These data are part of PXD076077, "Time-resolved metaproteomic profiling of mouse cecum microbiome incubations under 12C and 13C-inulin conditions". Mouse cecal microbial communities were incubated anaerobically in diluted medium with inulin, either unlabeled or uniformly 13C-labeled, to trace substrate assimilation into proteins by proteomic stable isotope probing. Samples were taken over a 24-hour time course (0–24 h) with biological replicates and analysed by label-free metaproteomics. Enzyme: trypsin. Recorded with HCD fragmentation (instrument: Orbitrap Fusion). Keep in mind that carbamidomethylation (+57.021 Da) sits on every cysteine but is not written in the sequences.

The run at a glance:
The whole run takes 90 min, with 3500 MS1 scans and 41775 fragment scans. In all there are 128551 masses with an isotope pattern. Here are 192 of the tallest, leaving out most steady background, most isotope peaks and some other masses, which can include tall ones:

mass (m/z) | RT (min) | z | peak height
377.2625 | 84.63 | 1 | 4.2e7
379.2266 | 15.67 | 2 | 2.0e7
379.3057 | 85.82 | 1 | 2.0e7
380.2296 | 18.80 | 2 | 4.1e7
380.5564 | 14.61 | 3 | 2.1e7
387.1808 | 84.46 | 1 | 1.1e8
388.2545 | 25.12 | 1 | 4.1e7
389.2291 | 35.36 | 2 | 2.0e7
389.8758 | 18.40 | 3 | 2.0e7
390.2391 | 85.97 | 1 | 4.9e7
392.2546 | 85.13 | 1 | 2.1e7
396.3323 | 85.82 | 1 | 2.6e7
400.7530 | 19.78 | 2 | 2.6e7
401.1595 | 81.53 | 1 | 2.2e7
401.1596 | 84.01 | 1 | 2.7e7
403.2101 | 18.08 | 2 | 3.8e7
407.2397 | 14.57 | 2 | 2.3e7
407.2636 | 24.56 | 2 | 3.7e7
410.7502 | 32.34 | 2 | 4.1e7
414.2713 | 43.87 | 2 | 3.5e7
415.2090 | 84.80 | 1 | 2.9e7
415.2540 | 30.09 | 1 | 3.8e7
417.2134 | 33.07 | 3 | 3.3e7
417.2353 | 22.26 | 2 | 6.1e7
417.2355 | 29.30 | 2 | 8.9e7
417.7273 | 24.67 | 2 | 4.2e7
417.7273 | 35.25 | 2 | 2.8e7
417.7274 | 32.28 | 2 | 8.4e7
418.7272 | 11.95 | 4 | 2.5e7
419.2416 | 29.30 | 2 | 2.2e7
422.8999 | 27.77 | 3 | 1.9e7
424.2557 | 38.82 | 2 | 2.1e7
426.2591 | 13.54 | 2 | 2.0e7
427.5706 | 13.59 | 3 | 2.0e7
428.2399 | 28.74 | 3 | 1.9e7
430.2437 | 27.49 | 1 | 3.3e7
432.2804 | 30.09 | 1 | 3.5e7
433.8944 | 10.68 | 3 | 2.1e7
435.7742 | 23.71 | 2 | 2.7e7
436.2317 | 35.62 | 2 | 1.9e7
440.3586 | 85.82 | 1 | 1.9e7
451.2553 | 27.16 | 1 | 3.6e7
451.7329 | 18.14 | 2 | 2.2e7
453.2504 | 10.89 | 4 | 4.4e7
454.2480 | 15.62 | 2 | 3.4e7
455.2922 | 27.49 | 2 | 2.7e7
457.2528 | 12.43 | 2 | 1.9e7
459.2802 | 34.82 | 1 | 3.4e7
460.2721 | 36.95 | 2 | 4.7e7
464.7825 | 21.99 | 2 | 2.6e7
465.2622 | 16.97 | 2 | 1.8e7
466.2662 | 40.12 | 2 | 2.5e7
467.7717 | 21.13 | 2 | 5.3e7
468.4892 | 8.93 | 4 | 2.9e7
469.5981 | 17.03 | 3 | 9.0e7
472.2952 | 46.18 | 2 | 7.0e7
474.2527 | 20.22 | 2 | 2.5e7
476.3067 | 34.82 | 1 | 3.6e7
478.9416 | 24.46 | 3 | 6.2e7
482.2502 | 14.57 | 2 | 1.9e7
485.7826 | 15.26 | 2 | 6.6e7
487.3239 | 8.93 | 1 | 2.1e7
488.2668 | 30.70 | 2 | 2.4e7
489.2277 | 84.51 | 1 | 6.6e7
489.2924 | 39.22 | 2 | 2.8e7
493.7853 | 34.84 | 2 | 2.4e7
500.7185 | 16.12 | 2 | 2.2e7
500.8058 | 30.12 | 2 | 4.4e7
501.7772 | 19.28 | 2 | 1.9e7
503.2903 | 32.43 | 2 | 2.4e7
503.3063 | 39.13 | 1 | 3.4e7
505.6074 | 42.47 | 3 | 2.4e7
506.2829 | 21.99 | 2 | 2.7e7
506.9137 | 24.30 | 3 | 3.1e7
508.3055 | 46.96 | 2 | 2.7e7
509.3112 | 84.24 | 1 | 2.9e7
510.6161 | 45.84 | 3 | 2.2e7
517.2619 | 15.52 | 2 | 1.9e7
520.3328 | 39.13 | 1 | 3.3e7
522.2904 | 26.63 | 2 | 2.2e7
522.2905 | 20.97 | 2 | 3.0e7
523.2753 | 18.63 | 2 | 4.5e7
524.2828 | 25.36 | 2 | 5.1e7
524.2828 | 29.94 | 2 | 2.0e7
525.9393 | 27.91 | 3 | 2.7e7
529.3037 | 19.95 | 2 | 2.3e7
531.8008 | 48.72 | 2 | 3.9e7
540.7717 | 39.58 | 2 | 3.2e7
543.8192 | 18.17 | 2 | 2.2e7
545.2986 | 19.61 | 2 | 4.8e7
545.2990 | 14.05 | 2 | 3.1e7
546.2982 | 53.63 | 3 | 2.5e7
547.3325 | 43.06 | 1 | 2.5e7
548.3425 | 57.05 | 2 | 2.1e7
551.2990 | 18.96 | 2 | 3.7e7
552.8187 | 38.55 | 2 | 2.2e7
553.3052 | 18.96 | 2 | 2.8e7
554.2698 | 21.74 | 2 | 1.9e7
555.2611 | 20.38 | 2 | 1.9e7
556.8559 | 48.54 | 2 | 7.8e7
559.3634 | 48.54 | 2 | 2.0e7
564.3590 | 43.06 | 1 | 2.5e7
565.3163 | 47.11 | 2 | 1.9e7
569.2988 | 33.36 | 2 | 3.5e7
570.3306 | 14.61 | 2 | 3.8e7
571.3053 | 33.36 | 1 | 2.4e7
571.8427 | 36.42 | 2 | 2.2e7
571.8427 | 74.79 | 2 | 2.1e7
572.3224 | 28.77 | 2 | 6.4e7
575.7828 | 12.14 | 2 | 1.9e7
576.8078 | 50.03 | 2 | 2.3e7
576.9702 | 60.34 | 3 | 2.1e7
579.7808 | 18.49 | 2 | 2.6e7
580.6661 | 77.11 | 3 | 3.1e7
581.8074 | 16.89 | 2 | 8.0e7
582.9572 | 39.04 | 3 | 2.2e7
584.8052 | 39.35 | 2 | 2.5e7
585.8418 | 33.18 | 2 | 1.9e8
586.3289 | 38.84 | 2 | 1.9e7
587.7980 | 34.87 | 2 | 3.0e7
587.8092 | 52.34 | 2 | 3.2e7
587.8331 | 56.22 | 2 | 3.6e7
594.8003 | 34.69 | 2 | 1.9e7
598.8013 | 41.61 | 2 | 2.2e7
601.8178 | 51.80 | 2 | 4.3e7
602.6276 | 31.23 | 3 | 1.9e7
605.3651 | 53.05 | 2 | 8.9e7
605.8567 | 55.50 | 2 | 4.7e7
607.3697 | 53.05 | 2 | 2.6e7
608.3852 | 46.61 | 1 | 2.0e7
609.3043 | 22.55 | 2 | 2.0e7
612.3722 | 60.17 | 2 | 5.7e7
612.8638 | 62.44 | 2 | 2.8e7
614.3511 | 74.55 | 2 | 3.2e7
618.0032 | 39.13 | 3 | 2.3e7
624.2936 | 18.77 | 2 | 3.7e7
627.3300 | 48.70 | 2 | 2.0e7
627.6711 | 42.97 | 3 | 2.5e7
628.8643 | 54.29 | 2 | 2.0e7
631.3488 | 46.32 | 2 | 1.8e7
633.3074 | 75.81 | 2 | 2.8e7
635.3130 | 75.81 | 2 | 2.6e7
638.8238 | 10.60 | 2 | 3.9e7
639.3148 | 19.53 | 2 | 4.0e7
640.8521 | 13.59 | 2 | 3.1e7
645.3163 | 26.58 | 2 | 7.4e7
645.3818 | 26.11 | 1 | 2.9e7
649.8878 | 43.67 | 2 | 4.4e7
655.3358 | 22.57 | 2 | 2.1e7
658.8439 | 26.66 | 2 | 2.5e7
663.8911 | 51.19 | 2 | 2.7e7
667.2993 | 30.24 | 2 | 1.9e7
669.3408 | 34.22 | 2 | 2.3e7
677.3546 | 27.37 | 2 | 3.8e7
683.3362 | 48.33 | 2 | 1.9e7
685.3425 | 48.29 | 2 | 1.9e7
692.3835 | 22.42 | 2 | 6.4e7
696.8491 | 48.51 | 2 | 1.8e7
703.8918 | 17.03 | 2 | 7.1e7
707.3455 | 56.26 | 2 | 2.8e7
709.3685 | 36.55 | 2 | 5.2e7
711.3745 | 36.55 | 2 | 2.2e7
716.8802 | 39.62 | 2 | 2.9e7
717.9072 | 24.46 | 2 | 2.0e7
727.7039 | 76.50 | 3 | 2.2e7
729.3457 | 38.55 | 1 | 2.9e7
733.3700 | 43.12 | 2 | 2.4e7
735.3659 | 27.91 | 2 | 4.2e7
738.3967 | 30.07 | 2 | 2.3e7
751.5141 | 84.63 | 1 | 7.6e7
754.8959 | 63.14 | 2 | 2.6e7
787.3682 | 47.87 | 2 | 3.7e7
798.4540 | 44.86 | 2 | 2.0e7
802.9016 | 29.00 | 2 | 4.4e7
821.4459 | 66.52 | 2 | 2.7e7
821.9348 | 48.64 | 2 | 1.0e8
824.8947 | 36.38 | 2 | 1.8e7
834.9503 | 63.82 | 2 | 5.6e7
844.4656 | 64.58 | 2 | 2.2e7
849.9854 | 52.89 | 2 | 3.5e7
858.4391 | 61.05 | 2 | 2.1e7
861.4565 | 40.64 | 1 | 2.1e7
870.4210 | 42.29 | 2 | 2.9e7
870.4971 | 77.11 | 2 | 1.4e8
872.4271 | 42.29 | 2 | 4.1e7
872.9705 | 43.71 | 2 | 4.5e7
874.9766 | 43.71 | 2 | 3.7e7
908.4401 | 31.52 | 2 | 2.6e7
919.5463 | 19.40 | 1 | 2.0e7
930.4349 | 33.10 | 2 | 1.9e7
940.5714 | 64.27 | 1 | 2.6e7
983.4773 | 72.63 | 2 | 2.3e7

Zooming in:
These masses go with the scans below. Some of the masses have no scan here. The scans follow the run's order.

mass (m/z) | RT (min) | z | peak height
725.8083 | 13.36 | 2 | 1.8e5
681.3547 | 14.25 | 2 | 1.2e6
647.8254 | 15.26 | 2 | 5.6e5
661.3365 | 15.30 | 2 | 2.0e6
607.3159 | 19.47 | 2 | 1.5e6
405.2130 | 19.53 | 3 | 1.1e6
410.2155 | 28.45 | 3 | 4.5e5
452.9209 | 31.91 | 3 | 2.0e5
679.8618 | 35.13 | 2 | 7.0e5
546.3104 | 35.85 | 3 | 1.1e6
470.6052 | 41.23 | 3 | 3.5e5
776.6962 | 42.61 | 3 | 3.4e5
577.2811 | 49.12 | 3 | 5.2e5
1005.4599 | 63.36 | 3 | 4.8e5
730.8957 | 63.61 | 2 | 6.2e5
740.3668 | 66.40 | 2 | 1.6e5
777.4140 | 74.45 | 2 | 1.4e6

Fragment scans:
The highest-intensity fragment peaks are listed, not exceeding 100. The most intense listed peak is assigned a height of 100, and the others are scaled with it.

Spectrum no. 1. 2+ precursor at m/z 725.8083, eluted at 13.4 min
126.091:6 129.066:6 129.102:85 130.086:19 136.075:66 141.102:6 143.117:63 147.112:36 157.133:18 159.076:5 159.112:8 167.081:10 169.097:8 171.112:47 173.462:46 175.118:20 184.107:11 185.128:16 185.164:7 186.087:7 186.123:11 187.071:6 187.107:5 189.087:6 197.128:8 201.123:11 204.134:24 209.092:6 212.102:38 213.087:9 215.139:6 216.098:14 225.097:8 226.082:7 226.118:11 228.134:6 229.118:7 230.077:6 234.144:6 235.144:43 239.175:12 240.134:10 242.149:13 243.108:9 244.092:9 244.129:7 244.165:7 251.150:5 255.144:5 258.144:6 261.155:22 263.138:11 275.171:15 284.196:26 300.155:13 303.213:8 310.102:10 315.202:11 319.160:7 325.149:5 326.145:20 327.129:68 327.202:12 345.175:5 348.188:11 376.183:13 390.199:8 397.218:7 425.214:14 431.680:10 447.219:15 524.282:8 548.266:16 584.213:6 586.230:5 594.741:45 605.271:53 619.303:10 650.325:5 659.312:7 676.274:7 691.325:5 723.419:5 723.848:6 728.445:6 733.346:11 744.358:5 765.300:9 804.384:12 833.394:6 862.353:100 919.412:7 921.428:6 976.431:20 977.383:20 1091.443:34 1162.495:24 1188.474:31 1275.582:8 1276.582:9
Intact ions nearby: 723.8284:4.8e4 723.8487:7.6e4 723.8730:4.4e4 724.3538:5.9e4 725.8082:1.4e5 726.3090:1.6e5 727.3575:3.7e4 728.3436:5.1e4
Plausible peptides:
* VYPNDPCPCGSGK, 0.98
Assigned peaks: y1-H2O 129.102, y1-NH3 130.086, imm Y 136.075, y1 147.112, y2-H2O 186.123, y2-NH3 187.107, y2 204.134, a2 235.144, b2 263.138, int(PND) 327.129, y4 348.188, y8++ 431.680, int(PNDPC) 584.213, y11-NH3++ 586.230, y11++ 594.741, y6 605.271, y12++ 676.274, y7 765.300, y8 862.353, y9 977.383, y11 1188.474

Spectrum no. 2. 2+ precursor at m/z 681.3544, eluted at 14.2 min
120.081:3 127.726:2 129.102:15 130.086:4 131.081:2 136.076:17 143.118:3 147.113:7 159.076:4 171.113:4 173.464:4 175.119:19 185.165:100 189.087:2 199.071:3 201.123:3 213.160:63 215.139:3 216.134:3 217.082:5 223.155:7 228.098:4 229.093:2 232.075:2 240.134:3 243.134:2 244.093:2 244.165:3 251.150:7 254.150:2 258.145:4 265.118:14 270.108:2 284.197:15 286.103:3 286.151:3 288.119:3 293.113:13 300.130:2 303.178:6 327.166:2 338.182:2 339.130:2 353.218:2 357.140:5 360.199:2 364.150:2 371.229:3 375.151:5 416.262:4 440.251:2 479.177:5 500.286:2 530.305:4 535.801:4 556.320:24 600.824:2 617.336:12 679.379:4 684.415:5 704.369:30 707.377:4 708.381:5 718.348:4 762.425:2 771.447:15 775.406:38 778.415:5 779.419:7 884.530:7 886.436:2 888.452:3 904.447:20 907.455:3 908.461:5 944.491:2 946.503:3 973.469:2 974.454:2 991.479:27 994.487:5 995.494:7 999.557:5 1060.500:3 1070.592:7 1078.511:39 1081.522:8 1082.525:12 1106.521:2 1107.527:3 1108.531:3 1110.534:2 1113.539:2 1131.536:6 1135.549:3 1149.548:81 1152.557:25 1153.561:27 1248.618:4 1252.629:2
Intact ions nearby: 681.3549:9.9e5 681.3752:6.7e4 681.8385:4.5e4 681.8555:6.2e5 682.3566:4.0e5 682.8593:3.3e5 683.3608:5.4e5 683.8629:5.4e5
Plausible peptides:
* IVASSEASSNLQR, 0.99
Assigned peaks: int(AS-CO) 131.081, int(VA-CO) 143.118, int(AS) 159.076, int(VA) 171.113, y1 175.119, a2 185.165, int(SE-CO) 189.087, int(SE-H2O) 199.071, b2 213.160, int(SE) 217.082, int(VAS-H2O) 240.134, int(VAS) 258.145, int(SEA-H2O) 270.108, b3 284.197, y2-NH3 286.151, int(SEA) 288.119, y2 303.178, b4-H2O 353.218, b4 371.229, int(ASSE) 375.151, y3 416.262, b5-H2O 440.251, y4 530.305, y5 617.336, y6 704.369, y7 775.406, y8-H2O 886.436, y8 904.447, y9-H2O 973.469, y9-NH3 974.454, y9 991.479, y10-H2O 1060.500, y10 1078.511, y11-H2O 1131.536, y11 1149.548, y12 1248.618

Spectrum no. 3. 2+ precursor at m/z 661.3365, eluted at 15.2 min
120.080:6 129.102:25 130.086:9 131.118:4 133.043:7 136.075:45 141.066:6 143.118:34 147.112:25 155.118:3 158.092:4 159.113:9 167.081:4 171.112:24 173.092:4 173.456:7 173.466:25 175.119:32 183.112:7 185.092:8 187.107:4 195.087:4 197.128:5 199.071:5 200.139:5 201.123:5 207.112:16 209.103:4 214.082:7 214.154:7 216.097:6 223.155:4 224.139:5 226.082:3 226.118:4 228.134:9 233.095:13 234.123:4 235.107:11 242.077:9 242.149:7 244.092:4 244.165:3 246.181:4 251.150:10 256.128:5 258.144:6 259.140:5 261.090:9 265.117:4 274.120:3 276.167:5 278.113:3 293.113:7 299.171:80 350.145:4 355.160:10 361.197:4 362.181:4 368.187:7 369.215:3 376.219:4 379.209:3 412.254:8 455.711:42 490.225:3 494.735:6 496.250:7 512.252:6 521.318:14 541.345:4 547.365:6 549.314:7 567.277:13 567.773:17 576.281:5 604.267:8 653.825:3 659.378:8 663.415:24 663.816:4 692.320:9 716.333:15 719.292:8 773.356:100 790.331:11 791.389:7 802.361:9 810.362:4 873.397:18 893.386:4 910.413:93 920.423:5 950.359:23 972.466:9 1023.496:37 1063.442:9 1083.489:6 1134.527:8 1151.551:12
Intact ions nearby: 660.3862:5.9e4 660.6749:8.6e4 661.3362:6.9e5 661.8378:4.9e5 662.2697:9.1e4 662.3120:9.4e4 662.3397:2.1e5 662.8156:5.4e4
Plausible peptides:
* AVQLHGGYGYTR, 0.95
* AVQIHGGYGYTR, 0.05
Assigned peaks (top candidate): imm Y 136.075, a2 143.118, y1-NH3 158.092, b2 171.112, y1 175.119, int(HG) 195.087, int(VQ-CO) 200.139, int(QL-CO) 214.154, int(LH-CO) 223.155, int(VQ) 228.134, int(QL) 242.149, int(LH) 251.150, y2-NH3 259.140, int(YT) 265.117, y2 276.167, int(GGY) 278.113, b3 299.171, int(QLH) 379.209, b4 412.254, y8++ 455.711, y4 496.250, y9++ 512.252, a5 521.318, b5 549.314, y10-H2O++ 567.277, y10-NH3++ 567.773, y10++ 576.281, y6 716.333, y7 773.356, y8-NH3 893.386, y8 910.413, y9 1023.496, y10-NH3 1134.527, y10 1151.551

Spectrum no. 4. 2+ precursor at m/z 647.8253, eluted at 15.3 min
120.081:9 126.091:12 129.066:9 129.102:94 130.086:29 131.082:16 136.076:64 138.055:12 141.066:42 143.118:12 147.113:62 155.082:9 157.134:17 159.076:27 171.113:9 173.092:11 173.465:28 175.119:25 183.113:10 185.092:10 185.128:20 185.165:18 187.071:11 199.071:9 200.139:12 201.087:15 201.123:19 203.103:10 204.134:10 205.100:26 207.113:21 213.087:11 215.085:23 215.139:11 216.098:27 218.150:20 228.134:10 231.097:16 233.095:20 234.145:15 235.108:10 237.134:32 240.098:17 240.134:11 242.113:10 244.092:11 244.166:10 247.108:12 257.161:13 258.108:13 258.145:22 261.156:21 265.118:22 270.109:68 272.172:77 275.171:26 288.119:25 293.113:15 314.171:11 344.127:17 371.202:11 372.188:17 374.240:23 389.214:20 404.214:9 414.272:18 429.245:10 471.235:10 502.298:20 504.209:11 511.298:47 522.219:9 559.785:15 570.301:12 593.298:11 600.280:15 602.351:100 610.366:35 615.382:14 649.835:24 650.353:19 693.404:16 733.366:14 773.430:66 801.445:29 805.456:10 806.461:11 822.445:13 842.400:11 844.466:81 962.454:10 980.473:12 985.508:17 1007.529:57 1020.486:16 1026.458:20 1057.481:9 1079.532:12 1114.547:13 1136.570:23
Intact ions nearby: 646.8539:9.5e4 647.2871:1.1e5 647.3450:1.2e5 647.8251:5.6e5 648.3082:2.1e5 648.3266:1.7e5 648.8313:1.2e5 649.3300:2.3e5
Plausible peptides:
* GTEYAYVHVQK, 0.99
Assigned peaks: y1-H2O 129.102, y1-NH3 130.086, a2 131.082, imm Y 136.076, b2-H2O 141.066, y1 147.113, b2 159.076, y2-H2O 257.161, y2-NH3 258.145, b3-H2O 270.109, y2 275.171, b3 288.119, y3 374.240, int(AYVH) 471.235, b5-H2O 504.209, y4 511.298, b5 522.219, y9-H2O++ 559.785, y5 610.366, y6 773.430, y7 844.466, y8 1007.529, b9 1020.486, y9 1136.570

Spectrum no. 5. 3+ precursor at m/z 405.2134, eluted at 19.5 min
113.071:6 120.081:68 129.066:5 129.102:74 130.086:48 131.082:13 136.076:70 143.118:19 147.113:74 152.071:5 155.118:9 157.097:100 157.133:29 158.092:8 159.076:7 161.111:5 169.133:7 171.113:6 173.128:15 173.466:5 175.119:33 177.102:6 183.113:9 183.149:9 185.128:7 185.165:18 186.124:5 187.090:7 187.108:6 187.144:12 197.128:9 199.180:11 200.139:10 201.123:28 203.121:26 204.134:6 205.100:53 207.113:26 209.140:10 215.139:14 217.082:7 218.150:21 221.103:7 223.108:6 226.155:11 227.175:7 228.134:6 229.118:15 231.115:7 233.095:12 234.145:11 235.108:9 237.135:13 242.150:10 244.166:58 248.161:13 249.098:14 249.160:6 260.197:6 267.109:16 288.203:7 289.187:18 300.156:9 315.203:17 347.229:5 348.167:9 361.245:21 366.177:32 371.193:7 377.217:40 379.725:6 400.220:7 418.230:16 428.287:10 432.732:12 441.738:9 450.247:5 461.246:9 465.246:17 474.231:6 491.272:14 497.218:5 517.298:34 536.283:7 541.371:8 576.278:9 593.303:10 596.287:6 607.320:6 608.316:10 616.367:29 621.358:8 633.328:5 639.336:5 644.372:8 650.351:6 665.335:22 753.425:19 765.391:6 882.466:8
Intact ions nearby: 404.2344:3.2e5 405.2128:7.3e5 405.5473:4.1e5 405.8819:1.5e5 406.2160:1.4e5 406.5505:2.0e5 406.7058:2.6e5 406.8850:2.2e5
Plausible peptides:
* TMVEHVVEAAK, 0.99
Assigned peaks: y1-H2O 129.102, y1-NH3 130.086, y1 147.113, y2-H2O 200.139, y2-NH3 201.123, a2 205.100, y2 218.150, b2 233.095, y3 289.187, int(VEA) 300.156, int(VEH-H2O) 348.167, int(VEH) 366.177, int(VEAA) 371.193, y7++ 377.217, y4-H2O 400.220, y4 418.230, y8-H2O++ 432.732, y8++ 441.738, int(VEHV) 465.246, y9++ 491.272, int(MVEH) 497.218, y5 517.298, precursor++ 607.320, y6 616.367, y7 753.425, y8 882.466

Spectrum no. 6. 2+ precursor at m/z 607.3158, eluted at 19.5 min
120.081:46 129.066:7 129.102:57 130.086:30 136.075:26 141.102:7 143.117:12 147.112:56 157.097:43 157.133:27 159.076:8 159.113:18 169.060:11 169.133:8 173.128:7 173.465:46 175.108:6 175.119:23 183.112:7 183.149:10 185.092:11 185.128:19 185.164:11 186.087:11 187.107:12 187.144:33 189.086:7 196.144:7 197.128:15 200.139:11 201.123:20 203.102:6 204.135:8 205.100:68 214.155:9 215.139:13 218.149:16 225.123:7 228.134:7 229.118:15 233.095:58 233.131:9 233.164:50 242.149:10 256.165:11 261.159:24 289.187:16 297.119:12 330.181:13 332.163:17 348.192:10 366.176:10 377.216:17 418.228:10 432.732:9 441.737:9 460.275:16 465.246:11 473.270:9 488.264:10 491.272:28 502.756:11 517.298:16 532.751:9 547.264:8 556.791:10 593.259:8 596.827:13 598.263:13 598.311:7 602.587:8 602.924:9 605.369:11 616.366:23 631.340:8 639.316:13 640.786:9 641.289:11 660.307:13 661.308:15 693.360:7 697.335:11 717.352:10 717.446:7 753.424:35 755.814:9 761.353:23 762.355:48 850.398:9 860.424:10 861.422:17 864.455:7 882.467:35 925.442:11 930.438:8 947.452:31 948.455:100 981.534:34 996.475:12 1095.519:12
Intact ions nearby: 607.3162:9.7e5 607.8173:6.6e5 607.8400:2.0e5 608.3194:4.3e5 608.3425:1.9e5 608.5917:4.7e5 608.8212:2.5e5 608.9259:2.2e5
Same neutral mass as scan 5, at another charge and at about the same time. Shared peaks include scan 5's y4, y5, y6, y7, y7++, y8, y8++ and y9++.
Plausible peptides:
* TMVEHVVEAAK, 0.99
Assigned peaks: y1-H2O 129.102, y1-NH3 130.086, y1 147.112, y2-H2O 200.139, y2-NH3 201.123, a2 205.100, y2 218.149, b2 233.095, y3 289.187, b3 332.163, int(VEH) 366.176, y7++ 377.216, y4 418.228, y8-H2O++ 432.732, y8++ 441.737, int(VEHV) 465.246, y9++ 491.272, y5 517.298, y10++ 556.791, b5 598.263, precursor-H2O++ 598.311, y6 616.366, b6 697.335, y7 753.424, y8-H2O 864.455, y8 882.467, b8 925.442, y9 981.534, b9 996.475

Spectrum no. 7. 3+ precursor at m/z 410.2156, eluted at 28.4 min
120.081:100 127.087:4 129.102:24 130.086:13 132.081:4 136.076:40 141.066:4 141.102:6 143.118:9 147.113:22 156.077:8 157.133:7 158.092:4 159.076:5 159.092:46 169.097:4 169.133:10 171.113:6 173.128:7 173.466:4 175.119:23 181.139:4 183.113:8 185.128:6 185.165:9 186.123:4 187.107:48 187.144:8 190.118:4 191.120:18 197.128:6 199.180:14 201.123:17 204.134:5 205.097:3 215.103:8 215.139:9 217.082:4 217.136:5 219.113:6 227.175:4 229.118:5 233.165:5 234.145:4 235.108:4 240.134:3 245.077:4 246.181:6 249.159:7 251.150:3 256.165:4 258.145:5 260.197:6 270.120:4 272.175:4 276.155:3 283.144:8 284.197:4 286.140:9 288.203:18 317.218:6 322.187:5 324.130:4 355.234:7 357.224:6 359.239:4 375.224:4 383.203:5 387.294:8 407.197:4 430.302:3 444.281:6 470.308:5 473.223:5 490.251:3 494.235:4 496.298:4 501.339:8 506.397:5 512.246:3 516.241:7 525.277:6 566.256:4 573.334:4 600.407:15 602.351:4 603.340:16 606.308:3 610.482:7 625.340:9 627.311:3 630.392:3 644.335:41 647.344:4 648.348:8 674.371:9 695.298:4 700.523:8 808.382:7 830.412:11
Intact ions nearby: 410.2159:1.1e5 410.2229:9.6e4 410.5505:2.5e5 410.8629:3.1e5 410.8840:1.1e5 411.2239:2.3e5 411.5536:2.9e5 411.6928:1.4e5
Plausible peptides:
* LGDIWPERDK, 0.75
Assigned peaks: y1-H2O 129.102, y1-NH3 130.086, a2 143.118, y1 147.113, imm W 159.092, b2 171.113, a3 258.145, b3 286.140, y6-NH3++ 407.197, y5-NH3 627.311, y5 644.335, y6 830.412

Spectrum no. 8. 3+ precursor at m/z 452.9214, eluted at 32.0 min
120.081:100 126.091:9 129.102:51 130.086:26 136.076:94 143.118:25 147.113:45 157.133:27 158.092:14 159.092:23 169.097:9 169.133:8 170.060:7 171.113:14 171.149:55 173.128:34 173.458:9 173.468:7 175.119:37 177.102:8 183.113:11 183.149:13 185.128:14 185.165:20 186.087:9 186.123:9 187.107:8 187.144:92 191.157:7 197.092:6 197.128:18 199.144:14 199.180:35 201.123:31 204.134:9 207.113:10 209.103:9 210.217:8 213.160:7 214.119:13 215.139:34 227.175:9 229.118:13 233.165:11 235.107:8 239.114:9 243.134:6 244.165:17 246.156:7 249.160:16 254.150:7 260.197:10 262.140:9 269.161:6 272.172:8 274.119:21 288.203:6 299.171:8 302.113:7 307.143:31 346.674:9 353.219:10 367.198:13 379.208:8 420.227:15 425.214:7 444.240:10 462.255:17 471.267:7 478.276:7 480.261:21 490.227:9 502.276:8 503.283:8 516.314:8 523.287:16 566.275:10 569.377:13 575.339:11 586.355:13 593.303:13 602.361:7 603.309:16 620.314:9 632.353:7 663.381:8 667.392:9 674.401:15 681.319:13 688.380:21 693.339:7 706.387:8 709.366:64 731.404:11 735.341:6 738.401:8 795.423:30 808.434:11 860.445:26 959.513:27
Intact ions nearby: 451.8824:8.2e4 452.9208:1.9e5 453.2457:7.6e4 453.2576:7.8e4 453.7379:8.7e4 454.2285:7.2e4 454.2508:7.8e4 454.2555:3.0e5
Plausible peptides: none found

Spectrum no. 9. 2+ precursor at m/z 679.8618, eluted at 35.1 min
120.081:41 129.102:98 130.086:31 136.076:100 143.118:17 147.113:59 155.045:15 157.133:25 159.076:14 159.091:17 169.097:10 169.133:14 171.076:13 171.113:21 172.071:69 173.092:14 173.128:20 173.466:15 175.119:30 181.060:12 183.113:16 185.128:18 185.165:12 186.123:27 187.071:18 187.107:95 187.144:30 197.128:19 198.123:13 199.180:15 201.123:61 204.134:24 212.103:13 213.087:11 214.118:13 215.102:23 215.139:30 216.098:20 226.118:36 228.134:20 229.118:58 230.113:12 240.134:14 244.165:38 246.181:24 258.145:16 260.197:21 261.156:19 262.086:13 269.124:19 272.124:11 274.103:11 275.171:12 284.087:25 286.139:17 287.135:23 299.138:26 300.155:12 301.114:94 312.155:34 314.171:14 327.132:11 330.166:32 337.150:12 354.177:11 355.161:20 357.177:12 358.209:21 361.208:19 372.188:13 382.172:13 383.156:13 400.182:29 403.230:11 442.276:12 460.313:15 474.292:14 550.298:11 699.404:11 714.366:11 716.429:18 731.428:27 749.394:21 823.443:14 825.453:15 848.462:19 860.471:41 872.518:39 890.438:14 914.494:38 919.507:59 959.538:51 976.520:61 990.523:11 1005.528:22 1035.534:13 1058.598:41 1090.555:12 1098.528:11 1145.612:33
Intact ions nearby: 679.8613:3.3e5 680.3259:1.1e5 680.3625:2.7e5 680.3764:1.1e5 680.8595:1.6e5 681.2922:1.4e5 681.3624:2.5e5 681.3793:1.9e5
Plausible peptides:
* NGEVVEGTVIDVK, 0.99
Assigned peaks: y1-H2O 129.102, y1-NH3 130.086, y1 147.113, b2-NH3 155.045, b2 172.071, int(GTV-H2O) 240.134, y2 246.181, int(GTV) 258.145, b3-NH3 284.087, int(GEV) 286.139, b3 301.114, y3 361.208, a4 372.188, b4-H2O 382.172, b4-NH3 383.156, b4 400.182, y4 474.292, y7 731.428, y8 860.471, y9 959.538, y10 1058.598

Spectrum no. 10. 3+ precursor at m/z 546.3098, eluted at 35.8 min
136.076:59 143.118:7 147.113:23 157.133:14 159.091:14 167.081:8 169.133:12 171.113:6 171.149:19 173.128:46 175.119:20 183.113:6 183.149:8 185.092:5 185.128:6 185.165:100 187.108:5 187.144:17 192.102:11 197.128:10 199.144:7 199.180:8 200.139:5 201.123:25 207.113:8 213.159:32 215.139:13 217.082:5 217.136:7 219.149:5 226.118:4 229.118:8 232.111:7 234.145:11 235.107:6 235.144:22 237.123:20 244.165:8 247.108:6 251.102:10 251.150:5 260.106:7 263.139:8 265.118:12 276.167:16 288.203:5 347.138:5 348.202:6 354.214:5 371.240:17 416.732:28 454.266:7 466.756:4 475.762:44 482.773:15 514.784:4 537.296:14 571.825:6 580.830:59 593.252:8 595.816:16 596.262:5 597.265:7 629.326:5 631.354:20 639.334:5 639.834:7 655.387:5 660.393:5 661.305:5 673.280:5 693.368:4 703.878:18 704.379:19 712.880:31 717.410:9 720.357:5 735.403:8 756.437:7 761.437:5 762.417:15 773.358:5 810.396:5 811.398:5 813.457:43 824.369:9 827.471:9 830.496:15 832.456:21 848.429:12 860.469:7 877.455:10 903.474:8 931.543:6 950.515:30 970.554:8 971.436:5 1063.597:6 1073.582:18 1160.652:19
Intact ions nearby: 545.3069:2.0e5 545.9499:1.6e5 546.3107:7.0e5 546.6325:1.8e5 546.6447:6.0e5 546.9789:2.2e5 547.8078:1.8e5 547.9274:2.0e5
Plausible peptides:
* IVYTPLHGTGNLPVR, 0.99
Assigned peaks: imm Y 136.076, int(PV-CO) 169.133, y1 175.119, a2 185.165, int(PV) 197.128, b2 213.159, int(VY-CO) 235.144, int(YT-CO) 237.123, int(YT-H2O) 247.108, int(LH) 251.150, int(VY) 263.139, int(YT) 265.118, int(PLH) 348.202, y3-NH3 354.214, y3 371.240, y9-H2O++ 466.756, y9++ 475.762, y11-H2O++ 571.825, y11++ 580.830, y12++ 631.354, y6 655.387, y13-H2O++ 703.878, y13-H2O++ iso1 704.379, y13++ 712.880, y7 756.437, y14++ 762.417, y8 813.457, y9 950.515, y10 1063.597, y11 1160.652

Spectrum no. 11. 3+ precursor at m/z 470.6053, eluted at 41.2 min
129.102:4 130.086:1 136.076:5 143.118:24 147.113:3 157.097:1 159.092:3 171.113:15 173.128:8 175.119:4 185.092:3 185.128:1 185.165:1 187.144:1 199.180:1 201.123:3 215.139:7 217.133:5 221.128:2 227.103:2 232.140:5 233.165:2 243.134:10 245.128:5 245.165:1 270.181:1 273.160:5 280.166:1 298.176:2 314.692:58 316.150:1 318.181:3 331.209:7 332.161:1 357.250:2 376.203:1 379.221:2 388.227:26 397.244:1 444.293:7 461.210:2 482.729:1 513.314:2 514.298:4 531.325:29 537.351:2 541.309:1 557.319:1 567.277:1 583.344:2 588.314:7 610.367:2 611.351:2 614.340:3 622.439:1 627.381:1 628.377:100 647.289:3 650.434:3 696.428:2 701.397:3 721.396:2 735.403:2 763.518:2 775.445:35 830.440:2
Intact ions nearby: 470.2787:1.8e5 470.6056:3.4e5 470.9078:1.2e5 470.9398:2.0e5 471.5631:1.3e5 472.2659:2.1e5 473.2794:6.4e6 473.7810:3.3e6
Plausible peptides:
* VIRPAILWNDGR, 0.90
Assigned peaks: imm W 159.092, y1 175.119, a2 185.165, y2 232.140, y4 461.210, b5 537.351, a6 622.439, y5 647.289, b6 650.434, b7 763.518

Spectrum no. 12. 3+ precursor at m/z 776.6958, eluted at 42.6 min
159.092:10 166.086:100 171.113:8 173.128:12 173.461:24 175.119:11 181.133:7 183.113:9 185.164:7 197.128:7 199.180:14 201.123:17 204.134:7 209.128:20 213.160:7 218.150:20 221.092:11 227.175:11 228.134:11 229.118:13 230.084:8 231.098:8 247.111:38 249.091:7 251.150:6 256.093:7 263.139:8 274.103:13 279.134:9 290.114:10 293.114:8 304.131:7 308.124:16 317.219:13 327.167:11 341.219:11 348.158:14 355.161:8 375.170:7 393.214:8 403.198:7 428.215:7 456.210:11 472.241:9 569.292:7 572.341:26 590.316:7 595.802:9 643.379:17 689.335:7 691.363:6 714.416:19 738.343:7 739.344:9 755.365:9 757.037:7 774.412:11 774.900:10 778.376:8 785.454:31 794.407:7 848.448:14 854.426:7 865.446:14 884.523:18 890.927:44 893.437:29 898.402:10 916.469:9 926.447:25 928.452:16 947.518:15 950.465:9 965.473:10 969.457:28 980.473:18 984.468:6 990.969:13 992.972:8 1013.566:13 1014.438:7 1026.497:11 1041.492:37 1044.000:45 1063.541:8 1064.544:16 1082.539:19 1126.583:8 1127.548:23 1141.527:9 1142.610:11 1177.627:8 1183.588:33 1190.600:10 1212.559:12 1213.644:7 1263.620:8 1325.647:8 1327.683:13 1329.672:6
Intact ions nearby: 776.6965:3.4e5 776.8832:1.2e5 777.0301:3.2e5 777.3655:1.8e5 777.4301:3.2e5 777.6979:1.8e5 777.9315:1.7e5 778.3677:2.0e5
Plausible peptides:
* VM(+15.99)TEAPTQELADKYCEEVAK, 0.99
Assigned peaks: b2-CH4SO 183.113, y2-NH3 201.123, y2 218.150, b2 247.111, y3 317.219, b3 348.158, precursor-CH4SO+++ 755.365, y15++ 890.927, y7 898.402, y16++ 926.447, y17++ 990.969, y8 1026.497, y18++ 1041.492, y9 1141.527, y10 1212.559, y11 1325.647

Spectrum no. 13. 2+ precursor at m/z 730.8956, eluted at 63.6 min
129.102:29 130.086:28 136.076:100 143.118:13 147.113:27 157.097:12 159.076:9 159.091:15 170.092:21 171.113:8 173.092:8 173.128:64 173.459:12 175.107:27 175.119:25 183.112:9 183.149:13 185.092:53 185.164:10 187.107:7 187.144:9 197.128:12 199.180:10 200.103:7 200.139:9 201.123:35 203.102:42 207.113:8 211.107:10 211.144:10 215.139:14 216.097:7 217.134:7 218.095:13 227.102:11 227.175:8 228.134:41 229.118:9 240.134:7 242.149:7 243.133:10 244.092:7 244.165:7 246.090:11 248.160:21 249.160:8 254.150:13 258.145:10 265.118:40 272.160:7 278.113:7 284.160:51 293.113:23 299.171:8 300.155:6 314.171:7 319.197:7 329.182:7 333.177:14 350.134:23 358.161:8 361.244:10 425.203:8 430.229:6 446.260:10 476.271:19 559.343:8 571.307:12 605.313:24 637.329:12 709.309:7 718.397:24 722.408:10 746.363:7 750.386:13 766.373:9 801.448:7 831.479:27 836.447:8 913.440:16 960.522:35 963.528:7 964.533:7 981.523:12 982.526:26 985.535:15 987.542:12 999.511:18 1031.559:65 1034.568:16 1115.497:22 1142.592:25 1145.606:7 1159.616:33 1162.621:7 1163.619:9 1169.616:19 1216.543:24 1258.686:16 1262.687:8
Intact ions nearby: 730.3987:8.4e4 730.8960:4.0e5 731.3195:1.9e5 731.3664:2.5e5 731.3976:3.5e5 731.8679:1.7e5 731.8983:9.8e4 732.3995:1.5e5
Plausible peptides:
* TTVQAELLEDITK, 0.99
Assigned peaks: y1-H2O 129.102, y1-NH3 130.086, y1 147.113, a2 175.107, b2-H2O 185.092, b2 203.102, y2 248.160, b3-H2O 284.160, int(VQA) 299.171, int(AEL) 314.171, int(TVQ) 329.182, int(LED) 358.161, y3 361.244, b4 430.229, y4 476.271, y10-H2O++ 571.307, y5 605.313, y6 718.397, y7 831.479, y8 960.522, y9 1031.559, y10-NH3 1142.592, y10 1159.616, y11 1258.686

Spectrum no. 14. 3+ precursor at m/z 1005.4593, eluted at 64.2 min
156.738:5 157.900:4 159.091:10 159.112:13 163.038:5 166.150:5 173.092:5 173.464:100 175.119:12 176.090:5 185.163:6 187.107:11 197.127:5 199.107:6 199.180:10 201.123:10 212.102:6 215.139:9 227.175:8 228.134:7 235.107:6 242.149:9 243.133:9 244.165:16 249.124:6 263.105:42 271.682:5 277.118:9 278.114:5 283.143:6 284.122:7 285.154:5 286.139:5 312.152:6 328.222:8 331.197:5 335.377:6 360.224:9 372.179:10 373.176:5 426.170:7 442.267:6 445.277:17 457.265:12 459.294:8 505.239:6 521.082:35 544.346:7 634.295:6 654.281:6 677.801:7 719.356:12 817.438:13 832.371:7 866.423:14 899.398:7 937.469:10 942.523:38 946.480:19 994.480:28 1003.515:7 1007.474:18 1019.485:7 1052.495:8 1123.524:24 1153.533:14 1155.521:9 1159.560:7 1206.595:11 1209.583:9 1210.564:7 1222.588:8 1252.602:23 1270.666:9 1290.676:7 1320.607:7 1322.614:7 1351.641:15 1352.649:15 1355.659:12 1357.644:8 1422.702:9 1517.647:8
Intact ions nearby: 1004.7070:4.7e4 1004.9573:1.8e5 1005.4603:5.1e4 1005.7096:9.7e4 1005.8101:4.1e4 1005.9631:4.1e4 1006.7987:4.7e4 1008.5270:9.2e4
Plausible peptides:
* TAEGSNLHTGAENAYFEVEGAFTGETSPK, 0.90
Assigned peaks: b2 173.092, y2 244.165, b3-H2O 284.122, y3 331.197, y7 719.356, b16++ 832.371, y8 866.423, y9 937.469, y10 994.480, y11 1123.524, y12 1222.588, y13 1351.641, y13 iso1 1352.649

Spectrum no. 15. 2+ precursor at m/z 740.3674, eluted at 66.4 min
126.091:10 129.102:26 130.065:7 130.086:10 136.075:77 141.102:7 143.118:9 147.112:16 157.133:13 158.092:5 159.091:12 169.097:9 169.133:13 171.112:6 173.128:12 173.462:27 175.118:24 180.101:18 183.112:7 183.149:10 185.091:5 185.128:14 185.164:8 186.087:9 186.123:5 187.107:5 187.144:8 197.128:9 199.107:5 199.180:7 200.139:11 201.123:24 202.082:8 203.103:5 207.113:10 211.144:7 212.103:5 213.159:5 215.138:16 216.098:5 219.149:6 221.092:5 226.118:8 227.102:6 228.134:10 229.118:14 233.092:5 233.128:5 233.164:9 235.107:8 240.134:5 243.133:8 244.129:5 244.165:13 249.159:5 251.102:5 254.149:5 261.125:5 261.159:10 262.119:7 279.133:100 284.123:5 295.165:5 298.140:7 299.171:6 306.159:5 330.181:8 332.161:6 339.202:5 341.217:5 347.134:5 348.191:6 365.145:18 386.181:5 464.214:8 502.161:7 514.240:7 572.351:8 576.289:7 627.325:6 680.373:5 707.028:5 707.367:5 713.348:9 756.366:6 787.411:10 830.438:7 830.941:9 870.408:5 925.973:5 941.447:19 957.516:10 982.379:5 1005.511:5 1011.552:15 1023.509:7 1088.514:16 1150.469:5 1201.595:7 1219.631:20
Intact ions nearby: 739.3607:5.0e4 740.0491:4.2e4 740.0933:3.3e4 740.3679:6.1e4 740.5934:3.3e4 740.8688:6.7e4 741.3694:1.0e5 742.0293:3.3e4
Plausible peptides:
* TFHQLENAFLPY, 0.99
Assigned peaks: imm Y 136.075, y2-H2O 261.125, y2 279.133, b3 386.181, b4 514.240, b5 627.325, b6 756.366, b7 870.408, b8 941.447, b9 1088.514, b10 1201.595

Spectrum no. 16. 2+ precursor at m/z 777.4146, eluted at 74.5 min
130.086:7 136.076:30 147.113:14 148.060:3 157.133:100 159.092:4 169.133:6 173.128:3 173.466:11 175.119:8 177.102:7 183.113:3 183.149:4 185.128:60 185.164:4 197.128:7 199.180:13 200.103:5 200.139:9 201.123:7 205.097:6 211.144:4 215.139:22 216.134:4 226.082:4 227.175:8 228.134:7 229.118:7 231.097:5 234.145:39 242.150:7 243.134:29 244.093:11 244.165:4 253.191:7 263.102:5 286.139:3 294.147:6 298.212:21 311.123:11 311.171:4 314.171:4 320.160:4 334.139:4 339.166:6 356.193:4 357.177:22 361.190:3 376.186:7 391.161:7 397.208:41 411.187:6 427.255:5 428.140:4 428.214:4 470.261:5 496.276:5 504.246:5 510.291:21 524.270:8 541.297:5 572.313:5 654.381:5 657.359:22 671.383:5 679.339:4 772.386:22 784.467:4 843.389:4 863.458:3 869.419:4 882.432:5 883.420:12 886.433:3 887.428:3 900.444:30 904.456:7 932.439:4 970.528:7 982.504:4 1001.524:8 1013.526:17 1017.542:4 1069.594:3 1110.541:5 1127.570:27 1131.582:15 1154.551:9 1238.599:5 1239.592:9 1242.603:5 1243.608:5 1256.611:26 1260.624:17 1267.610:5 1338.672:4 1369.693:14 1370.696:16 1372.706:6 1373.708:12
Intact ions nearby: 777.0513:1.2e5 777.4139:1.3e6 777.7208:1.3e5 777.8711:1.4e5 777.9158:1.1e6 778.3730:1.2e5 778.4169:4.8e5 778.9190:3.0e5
Plausible peptides:
* AIIENLQDFLYSK, 0.99
Assigned peaks: y1-NH3 130.086, imm Y 136.076, y1 147.113, a2 157.133, b2 185.128, int(II-CO) 199.180, int(NL-CO) 200.139, int(IE-CO) 215.139, y2-H2O 216.134, int(EN-H2O) 226.082, int(II) 227.175, int(NL) 228.134, y2 234.145, int(LQ) 242.150, int(IE) 243.134, int(EN) 244.093, int(DF) 263.102, b3 298.212, int(IEN-H2O) 339.166, int(NLQ) 356.193, int(IEN) 357.177, int(DFL) 376.186, int(QDF) 391.161, y3 397.208, b4 427.255, int(IIEN) 470.261, int(LQDF) 504.246, y4 510.291, b5-NH3 524.270, b5 541.297, b6 654.381, y5 657.359, y6 772.386, y7-H2O 882.432, y7-NH3 883.420, y7 900.444, y8 1013.526, y9-NH3 1110.541, y9 1127.570, y10-H2O 1238.599, y10-NH3 1239.592, y10 1256.611, y11 1369.693, y11 iso1 1370.696

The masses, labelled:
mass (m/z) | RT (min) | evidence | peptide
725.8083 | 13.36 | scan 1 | VYPNDPCPCGSGK
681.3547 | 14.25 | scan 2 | IVASSEASSNLQR
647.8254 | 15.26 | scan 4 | GTEYAYVHVQK
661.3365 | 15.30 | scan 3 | AVQLHGGYGYTR
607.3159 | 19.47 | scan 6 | TMVEHVVEAAK
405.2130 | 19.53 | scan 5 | TMVEHVVEAAK
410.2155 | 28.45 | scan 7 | LGDIWPERDK (uncertain)
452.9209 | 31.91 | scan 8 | no label
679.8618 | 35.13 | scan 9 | NGEVVEGTVIDVK
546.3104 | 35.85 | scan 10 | IVYTPLHGTGNLPVR
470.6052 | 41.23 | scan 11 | VIRPAILWNDGR
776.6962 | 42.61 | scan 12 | VM(+15.99)TEAPTQELADKYCEEVAK
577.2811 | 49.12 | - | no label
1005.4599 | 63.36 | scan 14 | TAEGSNLHTGAENAYFEVEGAFTGETSPK
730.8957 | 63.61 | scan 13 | TTVQAELLEDITK
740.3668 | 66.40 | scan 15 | TFHQLENAFLPY
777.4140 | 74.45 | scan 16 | AIIENLQDFLYSK